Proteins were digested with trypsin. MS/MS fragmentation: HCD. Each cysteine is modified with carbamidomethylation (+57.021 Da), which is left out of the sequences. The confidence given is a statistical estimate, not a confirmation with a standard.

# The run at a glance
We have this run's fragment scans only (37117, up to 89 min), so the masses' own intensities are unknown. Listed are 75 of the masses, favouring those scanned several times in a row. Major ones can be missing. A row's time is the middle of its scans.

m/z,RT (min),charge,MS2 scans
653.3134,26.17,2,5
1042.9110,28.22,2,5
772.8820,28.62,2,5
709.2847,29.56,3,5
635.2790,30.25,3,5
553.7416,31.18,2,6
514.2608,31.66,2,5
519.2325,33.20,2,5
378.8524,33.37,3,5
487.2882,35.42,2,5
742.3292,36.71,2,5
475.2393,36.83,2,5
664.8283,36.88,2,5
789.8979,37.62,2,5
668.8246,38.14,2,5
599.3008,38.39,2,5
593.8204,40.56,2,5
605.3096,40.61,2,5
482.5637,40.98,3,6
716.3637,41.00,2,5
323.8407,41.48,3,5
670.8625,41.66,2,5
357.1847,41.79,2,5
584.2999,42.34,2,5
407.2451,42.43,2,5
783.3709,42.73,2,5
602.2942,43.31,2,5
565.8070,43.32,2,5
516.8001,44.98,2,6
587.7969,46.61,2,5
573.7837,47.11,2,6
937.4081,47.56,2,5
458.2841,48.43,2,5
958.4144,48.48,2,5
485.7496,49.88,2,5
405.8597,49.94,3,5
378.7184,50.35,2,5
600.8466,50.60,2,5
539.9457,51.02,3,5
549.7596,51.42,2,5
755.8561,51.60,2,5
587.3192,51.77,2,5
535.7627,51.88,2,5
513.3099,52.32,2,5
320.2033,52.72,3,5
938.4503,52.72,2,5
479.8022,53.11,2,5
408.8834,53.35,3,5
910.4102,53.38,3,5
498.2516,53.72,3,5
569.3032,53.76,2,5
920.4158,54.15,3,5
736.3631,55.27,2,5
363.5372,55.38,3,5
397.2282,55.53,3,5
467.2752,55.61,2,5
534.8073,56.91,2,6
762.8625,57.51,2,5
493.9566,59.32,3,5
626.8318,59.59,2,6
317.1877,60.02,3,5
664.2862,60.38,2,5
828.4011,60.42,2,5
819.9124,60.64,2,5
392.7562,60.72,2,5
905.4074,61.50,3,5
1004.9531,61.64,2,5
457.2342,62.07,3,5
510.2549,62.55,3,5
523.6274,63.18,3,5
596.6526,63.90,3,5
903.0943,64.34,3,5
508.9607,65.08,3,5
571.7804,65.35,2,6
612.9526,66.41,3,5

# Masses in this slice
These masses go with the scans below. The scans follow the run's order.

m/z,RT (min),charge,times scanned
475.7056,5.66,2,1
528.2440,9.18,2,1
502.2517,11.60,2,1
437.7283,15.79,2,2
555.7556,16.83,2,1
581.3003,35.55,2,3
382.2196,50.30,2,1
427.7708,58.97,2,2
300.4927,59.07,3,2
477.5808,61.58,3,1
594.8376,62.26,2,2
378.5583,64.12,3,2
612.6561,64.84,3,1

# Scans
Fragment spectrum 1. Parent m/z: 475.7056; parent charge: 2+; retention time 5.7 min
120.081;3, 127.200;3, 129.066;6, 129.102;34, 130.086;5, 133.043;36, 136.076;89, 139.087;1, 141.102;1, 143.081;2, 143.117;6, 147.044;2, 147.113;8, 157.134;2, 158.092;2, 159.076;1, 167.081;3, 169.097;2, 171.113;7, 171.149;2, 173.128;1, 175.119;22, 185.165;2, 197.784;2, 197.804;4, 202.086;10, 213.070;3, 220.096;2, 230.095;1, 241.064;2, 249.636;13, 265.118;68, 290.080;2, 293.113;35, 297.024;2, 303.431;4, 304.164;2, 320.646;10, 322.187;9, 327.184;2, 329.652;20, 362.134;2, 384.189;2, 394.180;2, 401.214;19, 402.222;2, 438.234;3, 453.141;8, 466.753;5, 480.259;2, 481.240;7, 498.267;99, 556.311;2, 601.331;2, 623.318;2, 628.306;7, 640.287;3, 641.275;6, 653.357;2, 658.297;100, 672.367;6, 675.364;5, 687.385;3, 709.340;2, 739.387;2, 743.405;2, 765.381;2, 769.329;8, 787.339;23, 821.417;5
Possible peptides:
* YECPPER	99%
Explained peaks: 175.119 y1; 304.164 y2; 401.214 y3; 498.267 y4; 249.636 y4^2; 658.297 y5; 329.652 y5^2; 787.339 y6; 293.113 b2; 453.141 b3; 158.092 y1-NH3; 384.189 y3-NH3; 480.259 y4-H2O; 481.240 y4-NH3; 640.287 y5-H2O; 641.275 y5-NH3; 320.646 y5-H2O^2; 769.329 y6-H2O; 265.118 a2; 290.080 internal EC; 133.043 immonium C(cam); 136.076 immonium Y

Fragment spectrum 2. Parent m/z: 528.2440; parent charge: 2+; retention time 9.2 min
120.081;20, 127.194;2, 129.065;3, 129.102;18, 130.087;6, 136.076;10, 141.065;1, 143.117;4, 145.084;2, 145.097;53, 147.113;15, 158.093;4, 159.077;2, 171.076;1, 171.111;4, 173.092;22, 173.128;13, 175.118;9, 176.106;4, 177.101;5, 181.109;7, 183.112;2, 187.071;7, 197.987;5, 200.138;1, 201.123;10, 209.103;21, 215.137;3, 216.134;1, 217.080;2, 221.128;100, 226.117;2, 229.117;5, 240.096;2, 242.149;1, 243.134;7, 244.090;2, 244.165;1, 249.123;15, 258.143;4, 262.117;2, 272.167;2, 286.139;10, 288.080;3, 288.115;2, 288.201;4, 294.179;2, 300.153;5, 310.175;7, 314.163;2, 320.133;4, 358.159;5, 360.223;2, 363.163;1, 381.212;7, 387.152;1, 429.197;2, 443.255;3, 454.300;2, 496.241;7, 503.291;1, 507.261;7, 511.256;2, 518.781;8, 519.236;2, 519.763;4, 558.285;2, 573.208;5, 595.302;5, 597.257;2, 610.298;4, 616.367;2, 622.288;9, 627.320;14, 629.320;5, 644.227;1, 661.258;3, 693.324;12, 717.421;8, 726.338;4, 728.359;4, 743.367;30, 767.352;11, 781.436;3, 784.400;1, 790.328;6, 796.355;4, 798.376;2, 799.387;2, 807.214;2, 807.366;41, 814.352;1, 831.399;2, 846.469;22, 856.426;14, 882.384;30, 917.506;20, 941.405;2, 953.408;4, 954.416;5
Possible peptides:
* TFNADM[Oxidation]NVK	99%
Explained peaks: 147.113 y1; 360.223 y3; 507.261 y4; 622.288 y5; 693.324 y6; 807.366 y7; 249.123 b2; 363.163 b3; 129.102 y1-H2O; 130.087 y1-NH3; 558.285 y5-CH4SO; 629.320 y6-CH4SO; 743.367 y7-CH4SO; 221.128 a2; 519.236 prec-H2O^2; 120.081 immonium F
Likely interfering peptide: HAETISLQR (2+), giving 175.118 y1; 209.103 b2; 503.291 y4; 717.421 y6; 846.469 y7; 917.506 y8

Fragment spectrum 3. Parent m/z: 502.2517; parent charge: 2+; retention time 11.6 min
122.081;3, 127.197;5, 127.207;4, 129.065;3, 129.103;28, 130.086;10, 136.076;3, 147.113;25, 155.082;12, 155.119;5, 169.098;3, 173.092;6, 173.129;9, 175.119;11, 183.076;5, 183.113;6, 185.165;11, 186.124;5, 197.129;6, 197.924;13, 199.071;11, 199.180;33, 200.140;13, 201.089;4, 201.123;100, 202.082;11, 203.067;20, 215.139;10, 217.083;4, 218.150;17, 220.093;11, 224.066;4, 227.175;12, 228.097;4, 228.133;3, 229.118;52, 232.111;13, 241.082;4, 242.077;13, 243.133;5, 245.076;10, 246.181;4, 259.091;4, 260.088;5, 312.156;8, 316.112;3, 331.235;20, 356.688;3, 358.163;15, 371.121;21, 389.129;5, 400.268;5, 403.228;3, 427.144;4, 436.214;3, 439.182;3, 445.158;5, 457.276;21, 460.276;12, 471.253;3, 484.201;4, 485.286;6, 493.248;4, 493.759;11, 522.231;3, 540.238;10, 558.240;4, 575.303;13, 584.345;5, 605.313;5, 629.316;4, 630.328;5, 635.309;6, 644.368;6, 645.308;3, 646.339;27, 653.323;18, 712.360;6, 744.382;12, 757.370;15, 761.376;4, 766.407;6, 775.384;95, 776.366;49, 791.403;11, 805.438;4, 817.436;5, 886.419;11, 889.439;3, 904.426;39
Possible peptides:
* VEEADELAK	99%
Explained peaks: 147.113 y1; 218.150 y2; 331.235 y3; 460.276 y4; 575.303 y5; 646.339 y6; 775.384 y7; 904.426 y8; 229.118 b2; 358.163 b3; 129.103 y1-H2O; 130.086 y1-NH3; 200.140 y2-H2O; 629.316 y6-NH3; 757.370 y7-H2O; 886.419 y8-H2O; 201.123 a2; 493.248 prec-H2O^2; 215.139 internal EL-CO; 217.083 internal DE-CO; 241.082 internal EE-H2O; 243.133 internal EL; 245.076 internal DE; 259.091 internal EE; 316.112 internal EAD; 445.158 internal EEAD

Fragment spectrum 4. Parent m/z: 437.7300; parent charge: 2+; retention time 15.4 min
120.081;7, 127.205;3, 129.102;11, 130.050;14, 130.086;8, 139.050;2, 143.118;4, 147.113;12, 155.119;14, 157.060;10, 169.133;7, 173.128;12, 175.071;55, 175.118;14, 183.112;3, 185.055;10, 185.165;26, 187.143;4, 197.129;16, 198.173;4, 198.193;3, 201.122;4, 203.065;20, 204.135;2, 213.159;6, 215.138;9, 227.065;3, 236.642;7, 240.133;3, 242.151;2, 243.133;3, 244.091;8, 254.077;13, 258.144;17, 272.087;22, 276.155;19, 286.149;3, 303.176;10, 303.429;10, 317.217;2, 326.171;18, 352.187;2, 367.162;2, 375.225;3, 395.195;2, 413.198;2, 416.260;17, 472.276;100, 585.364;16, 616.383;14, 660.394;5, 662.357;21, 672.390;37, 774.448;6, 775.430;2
Possible peptides:
* DSSLPVEK	99%
Explained peaks: 147.113 y1; 276.155 y2; 375.225 y3; 472.276 y4; 236.642 y4^2; 585.364 y5; 672.390 y6; 203.065 b2; 129.102 y1-H2O; 130.086 y1-NH3; 258.144 y2-H2O; 185.055 b2-H2O; 272.087 b3-H2O; 175.071 a2; 169.133 internal PV-CO; 173.128 internal SL-CO; 183.112 internal SL-H2O; 197.129 internal PV; 201.122 internal SL; 326.171 internal PVE

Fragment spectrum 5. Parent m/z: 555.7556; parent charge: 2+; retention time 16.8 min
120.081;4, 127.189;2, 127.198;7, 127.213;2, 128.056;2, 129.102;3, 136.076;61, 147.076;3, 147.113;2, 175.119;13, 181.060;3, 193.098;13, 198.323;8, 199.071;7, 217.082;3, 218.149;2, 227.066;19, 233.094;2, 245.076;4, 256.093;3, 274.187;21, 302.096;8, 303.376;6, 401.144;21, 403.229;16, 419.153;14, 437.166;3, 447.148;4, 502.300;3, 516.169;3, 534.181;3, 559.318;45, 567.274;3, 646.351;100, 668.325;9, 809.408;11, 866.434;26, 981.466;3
Possible peptides:
* EDGYSGVEVR	99%
Explained peaks: 175.119 y1; 274.187 y2; 403.229 y3; 502.300 y4; 559.318 y5; 646.351 y6; 809.408 y7; 866.434 y8; 981.466 y9; 245.076 b2; 302.096 b3; 227.066 b2-H2O; 447.148 b4-H2O; 534.181 b5-H2O; 217.082 a2; 136.076 immonium Y

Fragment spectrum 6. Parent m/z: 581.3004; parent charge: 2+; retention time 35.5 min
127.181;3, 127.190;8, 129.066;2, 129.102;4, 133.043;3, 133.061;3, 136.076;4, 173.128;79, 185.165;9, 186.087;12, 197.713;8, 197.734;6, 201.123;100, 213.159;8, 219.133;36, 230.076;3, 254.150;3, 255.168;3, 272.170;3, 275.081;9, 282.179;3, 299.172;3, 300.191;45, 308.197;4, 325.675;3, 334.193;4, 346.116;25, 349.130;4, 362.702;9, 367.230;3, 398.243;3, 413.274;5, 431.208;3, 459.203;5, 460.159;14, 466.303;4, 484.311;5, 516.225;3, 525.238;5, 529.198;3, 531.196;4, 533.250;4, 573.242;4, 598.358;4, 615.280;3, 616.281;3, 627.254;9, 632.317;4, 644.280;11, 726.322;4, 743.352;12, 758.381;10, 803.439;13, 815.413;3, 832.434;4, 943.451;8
Possible peptides:
* TVVIANCGQLS	99%
Explained peaks: 219.133 y2; 201.123 b2; 300.191 b3; 413.274 b4; 484.311 b5; 598.358 b6; 758.381 b7; 815.413 b8; 943.451 b9; 282.179 b3-H2O; 466.303 b5-H2O; 173.128 a2; 185.165 internal VI-CO; 186.087 internal AN; 213.159 internal VI; 275.081 internal NC; 299.172 internal IAN; 346.116 internal ANC; 459.203 internal IANC; 460.159 internal NCGQ; 133.043 immonium C(cam)

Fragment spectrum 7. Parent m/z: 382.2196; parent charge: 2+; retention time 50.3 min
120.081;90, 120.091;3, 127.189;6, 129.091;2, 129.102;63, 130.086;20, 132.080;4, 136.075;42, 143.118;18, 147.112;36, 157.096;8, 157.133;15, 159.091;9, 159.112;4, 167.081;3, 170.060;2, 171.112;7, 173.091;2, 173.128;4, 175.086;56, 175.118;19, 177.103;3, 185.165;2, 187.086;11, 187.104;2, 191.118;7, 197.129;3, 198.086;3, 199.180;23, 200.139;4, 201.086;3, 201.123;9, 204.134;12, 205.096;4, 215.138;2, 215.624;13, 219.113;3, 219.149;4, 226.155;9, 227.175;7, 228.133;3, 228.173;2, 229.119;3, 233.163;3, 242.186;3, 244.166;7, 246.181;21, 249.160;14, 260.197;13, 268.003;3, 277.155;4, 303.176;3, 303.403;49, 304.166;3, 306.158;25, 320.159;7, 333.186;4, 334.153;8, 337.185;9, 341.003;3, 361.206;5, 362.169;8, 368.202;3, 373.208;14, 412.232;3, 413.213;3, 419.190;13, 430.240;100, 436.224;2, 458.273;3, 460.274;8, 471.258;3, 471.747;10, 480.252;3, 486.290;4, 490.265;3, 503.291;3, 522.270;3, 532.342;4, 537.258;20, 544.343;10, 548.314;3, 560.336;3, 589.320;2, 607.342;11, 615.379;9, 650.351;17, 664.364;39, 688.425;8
Possible peptides:
* VGFVDVK	99%
Explained peaks: 147.112 y1; 246.181 y2; 361.206 y3; 460.274 y4; 607.342 y5; 664.364 y6; 157.096 b2; 304.166 b3; 130.086 y1-NH3; 129.102 a2; 362.169 internal FVD; 419.190 internal GFVD; 120.081 immonium F

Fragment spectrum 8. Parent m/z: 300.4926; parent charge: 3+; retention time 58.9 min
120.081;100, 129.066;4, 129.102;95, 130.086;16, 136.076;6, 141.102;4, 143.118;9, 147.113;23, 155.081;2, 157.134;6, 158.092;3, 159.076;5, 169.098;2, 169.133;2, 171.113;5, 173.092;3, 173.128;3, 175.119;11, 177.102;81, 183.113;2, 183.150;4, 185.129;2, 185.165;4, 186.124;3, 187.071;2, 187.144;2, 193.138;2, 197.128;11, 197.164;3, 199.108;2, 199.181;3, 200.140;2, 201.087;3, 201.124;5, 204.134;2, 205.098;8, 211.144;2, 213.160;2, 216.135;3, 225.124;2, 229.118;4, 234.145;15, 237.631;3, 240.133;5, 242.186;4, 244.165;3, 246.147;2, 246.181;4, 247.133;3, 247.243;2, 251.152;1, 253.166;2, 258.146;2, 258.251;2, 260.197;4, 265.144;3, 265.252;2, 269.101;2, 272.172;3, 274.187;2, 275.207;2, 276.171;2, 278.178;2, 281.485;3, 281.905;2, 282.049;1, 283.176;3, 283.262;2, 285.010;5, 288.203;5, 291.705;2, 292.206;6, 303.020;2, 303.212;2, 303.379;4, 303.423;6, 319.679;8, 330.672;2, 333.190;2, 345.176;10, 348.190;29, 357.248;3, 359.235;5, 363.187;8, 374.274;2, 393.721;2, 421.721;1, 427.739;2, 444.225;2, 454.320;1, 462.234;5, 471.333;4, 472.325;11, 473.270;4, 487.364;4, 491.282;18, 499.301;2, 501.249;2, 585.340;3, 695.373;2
Possible peptides:
* GFGFKESK	99%
Explained peaks: 147.113 y1; 234.145 y2; 363.187 y3; 491.282 y4; 246.147 y4^2; 319.679 y5^2; 695.373 y6; 348.190 y6^2; 421.721 y7^2; 281.485 y7^3; 205.098 b2; 129.102 y1-H2O; 130.086 y1-NH3; 216.135 y2-H2O; 345.176 y3-H2O; 173.092 y3-H2O^2; 473.270 y4-H2O; 237.631 y4-NH3^2; 177.102 a2; 240.133 internal KE-H2O; 258.146 internal KE; 276.171 internal FK; 333.190 internal GFK; 462.234 internal GFKE; 120.081 immonium F

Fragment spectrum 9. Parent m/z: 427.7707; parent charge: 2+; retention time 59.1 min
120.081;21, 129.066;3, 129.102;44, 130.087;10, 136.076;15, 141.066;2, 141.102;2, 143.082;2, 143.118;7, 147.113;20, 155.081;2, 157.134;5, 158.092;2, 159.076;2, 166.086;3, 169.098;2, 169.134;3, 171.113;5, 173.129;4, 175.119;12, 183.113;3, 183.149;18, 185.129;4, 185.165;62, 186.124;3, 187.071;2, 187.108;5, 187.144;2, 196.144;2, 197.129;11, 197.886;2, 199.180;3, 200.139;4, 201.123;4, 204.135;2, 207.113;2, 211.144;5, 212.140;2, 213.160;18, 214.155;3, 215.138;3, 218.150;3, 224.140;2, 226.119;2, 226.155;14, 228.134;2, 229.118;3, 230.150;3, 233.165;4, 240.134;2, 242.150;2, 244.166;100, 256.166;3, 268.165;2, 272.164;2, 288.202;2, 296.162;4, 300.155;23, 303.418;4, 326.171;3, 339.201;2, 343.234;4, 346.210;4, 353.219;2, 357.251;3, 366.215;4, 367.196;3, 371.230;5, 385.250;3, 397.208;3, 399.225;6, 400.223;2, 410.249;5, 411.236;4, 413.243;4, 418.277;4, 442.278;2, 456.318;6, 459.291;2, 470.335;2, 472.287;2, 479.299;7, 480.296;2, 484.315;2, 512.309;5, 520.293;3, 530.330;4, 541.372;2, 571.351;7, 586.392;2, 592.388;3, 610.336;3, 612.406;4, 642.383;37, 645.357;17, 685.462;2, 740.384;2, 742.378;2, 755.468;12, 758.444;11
Possible peptides:
* VLADLVPK	99%
Explained peaks: 147.113 y1; 244.166 y2; 343.234 y3; 456.318 y4; 571.351 y5; 642.383 y6; 755.468 y7; 213.160 b2; 399.225 b4; 512.309 b5; 129.102 y1-H2O; 130.087 y1-NH3; 226.155 y2-H2O; 185.165 a2; 371.230 a4; 484.315 a5; 157.134 internal LA-CO; 159.076 internal AD-CO; 169.134 internal VP-CO; 185.129 internal LA; 187.071 internal AD; 197.129 internal VP; 201.123 internal DL-CO; 229.118 internal DL; 300.155 internal LAD; 413.243 internal LADL

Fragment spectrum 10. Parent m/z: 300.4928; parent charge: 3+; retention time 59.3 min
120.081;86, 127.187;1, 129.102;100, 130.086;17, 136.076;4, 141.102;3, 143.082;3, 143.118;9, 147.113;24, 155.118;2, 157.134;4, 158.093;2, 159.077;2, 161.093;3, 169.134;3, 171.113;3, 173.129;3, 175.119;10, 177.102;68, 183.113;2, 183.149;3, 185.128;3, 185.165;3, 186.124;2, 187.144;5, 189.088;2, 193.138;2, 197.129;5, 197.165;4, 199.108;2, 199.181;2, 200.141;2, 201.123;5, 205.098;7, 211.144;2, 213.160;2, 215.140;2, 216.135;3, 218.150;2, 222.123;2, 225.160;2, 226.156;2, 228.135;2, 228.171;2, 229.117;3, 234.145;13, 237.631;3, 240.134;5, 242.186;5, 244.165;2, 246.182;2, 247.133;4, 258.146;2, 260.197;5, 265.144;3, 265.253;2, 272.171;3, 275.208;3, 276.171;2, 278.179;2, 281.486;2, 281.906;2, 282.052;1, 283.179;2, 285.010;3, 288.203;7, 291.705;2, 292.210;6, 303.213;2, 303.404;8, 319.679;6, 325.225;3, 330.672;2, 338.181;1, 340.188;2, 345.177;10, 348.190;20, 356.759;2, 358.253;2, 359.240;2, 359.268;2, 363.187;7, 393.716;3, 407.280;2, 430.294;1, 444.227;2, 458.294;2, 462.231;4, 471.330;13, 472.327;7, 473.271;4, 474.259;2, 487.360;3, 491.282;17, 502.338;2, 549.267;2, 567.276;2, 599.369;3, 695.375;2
The same precursor as scan 8 and at about the same time. Recurring here: scan 8's y1, y2, y3, y4, y5^2, y6, y6^2 and y7^3.
Possible peptides:
* GFGFKESK	99%
Explained peaks: 147.113 y1; 234.145 y2; 363.187 y3; 491.282 y4; 319.679 y5^2; 695.375 y6; 348.190 y6^2; 281.486 y7^3; 205.098 b2; 129.102 y1-H2O; 130.086 y1-NH3; 216.135 y2-H2O; 345.177 y3-H2O; 473.271 y4-H2O; 474.259 y4-NH3; 237.631 y4-NH3^2; 177.102 a2; 240.134 internal KE-H2O; 258.146 internal KE; 276.171 internal FK; 462.231 internal GFKE; 120.081 immonium F

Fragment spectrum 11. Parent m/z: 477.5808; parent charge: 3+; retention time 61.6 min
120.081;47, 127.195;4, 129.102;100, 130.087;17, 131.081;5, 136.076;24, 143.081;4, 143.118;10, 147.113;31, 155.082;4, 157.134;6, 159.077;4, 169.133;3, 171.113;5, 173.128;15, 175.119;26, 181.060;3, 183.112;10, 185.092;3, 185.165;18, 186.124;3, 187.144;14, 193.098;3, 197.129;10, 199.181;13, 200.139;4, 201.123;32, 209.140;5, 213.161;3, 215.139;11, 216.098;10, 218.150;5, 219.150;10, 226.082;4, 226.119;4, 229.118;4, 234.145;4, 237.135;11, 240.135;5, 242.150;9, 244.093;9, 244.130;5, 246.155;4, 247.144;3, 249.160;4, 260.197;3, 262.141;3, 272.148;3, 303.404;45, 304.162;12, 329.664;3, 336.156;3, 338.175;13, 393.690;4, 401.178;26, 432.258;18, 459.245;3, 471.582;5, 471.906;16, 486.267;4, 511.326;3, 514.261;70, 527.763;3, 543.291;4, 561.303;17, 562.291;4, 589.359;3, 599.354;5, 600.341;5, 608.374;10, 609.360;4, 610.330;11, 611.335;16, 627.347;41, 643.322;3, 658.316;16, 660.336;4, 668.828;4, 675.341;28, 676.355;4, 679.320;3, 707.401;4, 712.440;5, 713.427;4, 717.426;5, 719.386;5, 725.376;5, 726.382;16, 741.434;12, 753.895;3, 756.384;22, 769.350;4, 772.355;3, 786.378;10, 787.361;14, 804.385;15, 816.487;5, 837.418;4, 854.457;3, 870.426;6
Possible peptides:
* RDELLENEKER	99%
Explained peaks: 175.119 y1; 304.162 y2; 432.258 y3; 561.303 y4; 675.341 y5; 338.175 y5^2; 804.385 y6; 401.178 b3; 514.261 b4; 627.347 b5; 756.384 b6; 870.426 b7; 543.291 y4-H2O; 272.148 y4-H2O^2; 658.316 y5-NH3; 329.664 y5-NH3^2; 786.378 y6-H2O; 787.361 y6-NH3; 393.690 y6-H2O^2; 486.267 a4; 599.354 a5; 471.582 prec-H2O^3; 471.906 prec-NH3^3

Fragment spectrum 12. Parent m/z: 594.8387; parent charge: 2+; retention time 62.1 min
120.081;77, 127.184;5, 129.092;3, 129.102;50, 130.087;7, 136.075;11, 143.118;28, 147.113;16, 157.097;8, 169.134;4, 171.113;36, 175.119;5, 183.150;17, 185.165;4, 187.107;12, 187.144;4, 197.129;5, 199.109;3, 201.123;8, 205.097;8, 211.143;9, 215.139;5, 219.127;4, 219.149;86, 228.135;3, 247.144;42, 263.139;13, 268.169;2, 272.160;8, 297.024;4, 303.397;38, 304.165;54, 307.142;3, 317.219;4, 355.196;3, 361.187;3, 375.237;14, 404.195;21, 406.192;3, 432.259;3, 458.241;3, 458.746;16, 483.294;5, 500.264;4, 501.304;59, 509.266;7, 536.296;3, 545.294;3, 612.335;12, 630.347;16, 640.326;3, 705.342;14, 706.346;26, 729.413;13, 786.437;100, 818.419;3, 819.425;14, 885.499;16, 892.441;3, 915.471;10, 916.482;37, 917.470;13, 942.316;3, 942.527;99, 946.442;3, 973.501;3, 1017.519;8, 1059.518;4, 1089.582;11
Possible peptides:
* VFGVGVEPSGLK	99%
Explained peaks: 147.113 y1; 317.219 y3; 501.304 y5; 630.347 y6; 729.413 y7; 786.437 y8; 885.499 y9; 942.527 y10; 1089.582 y11; 545.294 y11^2; 247.144 b2; 304.165 b3; 129.102 y1-H2O; 130.087 y1-NH3; 483.294 y5-H2O; 612.335 y6-H2O; 536.296 y11-H2O^2; 219.149 a2; 157.097 internal GV; 205.097 internal FG; 355.196 internal PSGL; 361.187 internal FGVG; 120.081 immonium F
Likely interfering peptide: AVTPLGPFPCK (2+), giving 171.113 b2; 272.160 b3; 307.142 y2; 404.195 y3; 705.342 y6; 818.419 y7; 915.471 y8

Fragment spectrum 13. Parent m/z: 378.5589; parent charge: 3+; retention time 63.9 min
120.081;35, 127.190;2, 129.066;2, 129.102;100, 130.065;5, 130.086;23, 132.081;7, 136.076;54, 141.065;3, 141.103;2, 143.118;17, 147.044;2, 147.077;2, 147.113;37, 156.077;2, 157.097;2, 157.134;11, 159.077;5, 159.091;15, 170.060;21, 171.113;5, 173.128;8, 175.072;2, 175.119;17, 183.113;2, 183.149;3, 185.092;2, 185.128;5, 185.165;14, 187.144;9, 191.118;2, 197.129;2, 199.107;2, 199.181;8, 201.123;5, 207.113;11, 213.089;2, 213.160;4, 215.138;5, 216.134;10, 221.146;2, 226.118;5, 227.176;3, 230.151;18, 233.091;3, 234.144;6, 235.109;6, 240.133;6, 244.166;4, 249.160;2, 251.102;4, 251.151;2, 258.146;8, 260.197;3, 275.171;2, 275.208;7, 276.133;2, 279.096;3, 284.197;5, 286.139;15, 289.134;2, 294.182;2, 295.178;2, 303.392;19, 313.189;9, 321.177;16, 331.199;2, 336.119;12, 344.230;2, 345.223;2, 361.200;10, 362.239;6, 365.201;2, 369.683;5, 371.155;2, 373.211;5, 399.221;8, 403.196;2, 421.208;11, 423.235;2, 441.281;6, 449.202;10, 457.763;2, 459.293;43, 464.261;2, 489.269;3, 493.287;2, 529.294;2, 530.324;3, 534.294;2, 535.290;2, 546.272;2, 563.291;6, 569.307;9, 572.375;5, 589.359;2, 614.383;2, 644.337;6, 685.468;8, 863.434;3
Possible peptides:
* YDGILLPSKK	99%
Explained peaks: 147.113 y1; 275.208 y2; 362.239 y3; 459.293 y4; 230.151 y4^2; 572.375 y5; 685.468 y6; 279.096 b2; 336.119 b3; 449.202 b4; 129.102 y1-H2O; 130.086 y1-NH3; 344.230 y3-H2O; 441.281 y4-H2O; 221.146 y4-H2O^2; 251.102 a2; 421.208 a4; 284.197 internal GIL; 286.139 internal DGI; 295.178 internal PSK-H2O; 313.189 internal PSK; 399.221 internal DGIL; 136.076 immonium Y

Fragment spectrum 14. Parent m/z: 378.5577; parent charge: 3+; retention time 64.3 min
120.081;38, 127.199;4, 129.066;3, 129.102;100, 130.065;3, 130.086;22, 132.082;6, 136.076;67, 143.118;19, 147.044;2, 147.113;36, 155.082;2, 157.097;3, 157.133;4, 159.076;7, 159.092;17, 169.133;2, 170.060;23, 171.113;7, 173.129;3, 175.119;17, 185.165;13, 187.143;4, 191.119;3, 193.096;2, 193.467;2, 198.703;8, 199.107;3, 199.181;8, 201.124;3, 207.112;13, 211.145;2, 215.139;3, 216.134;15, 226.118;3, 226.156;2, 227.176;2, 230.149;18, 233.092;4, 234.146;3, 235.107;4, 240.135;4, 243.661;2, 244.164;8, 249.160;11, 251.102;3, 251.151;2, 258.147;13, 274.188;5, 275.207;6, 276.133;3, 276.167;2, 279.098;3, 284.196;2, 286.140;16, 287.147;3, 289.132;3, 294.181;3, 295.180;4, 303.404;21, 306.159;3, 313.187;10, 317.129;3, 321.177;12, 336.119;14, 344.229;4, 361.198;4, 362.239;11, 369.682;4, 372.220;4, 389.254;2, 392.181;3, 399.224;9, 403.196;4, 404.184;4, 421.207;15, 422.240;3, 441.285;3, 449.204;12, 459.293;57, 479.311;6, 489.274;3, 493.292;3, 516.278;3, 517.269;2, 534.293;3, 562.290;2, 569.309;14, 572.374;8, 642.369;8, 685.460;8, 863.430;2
The same precursor as scan 13 and at about the same time. Shared peaks include scan 13's b4, y1, y2, y3, y4, y4^2, y5 and y6.
Possible peptides:
* YDGILLPSKK	99%
Explained peaks: 147.113 y1; 275.207 y2; 362.239 y3; 459.293 y4; 230.149 y4^2; 572.374 y5; 685.460 y6; 279.098 b2; 336.119 b3; 449.204 b4; 562.290 b5; 129.102 y1-H2O; 130.086 y1-NH3; 344.229 y3-H2O; 441.285 y4-H2O; 251.102 a2; 421.207 a4; 534.293 a5; 284.196 internal GIL; 286.140 internal DGI; 313.187 internal PSK; 399.224 internal DGIL; 136.076 immonium Y

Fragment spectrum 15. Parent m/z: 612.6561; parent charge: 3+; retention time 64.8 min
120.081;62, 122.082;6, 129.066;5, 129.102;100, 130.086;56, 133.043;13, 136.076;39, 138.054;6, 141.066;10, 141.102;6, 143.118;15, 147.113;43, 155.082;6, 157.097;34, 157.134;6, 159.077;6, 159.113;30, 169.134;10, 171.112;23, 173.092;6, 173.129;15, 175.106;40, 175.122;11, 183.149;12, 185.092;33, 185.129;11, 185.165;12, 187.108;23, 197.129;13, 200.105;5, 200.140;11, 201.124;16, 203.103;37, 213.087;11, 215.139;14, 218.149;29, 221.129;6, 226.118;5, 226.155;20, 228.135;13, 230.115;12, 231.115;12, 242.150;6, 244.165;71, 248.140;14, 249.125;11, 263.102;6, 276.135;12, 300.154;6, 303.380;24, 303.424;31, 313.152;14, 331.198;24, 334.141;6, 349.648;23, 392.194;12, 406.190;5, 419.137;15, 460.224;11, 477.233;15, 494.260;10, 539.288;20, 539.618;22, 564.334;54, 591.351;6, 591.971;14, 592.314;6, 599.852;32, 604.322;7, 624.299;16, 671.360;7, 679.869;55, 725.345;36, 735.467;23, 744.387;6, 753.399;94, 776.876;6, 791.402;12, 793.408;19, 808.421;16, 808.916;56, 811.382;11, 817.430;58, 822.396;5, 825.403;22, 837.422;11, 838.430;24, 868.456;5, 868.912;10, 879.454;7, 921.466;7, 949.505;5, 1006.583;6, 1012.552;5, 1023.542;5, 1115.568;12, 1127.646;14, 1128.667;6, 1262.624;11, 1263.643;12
Possible peptides:
* TTQFCAPGRPIIYSPK	99%
Explained peaks: 147.113 y1; 244.165 y2; 331.198 y3; 494.260 y4; 564.334 y10^2; 599.852 y11^2; 679.869 y12^2; 753.399 y13^2; 817.430 y14^2; 203.103 b2; 129.102 y1-H2O; 130.086 y1-NH3; 226.155 y2-H2O; 157.097 y3-H2O^2; 477.233 y4-NH3; 671.360 y12-NH3^2; 808.421 y14-H2O^2; 808.916 y14-NH3^2; 185.092 b2-H2O; 313.152 b3-H2O; 460.224 b4-H2O; 175.106 a2; 155.082 internal PG; 226.118 internal APG; 230.115 internal TQ; 248.140 internal QF-CO; 276.135 internal QF; 120.081 immonium F; 133.043 immonium C(cam); 136.076 immonium Y

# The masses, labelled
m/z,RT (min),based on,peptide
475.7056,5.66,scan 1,YECPPER
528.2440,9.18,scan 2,TFNADM[Oxidation]NVK
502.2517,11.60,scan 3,VEEADELAK
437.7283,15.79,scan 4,DSSLPVEK
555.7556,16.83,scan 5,EDGYSGVEVR
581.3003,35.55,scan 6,TVVIANCGQLS
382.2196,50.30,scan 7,VGFVDVK
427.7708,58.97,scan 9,VLADLVPK
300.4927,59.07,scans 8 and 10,GFGFKESK
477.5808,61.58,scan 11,RDELLENEKER
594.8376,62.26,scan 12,VFGVGVEPSGLK
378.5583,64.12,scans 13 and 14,YDGILLPSKK
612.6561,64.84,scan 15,TTQFCAPGRPIIYSPK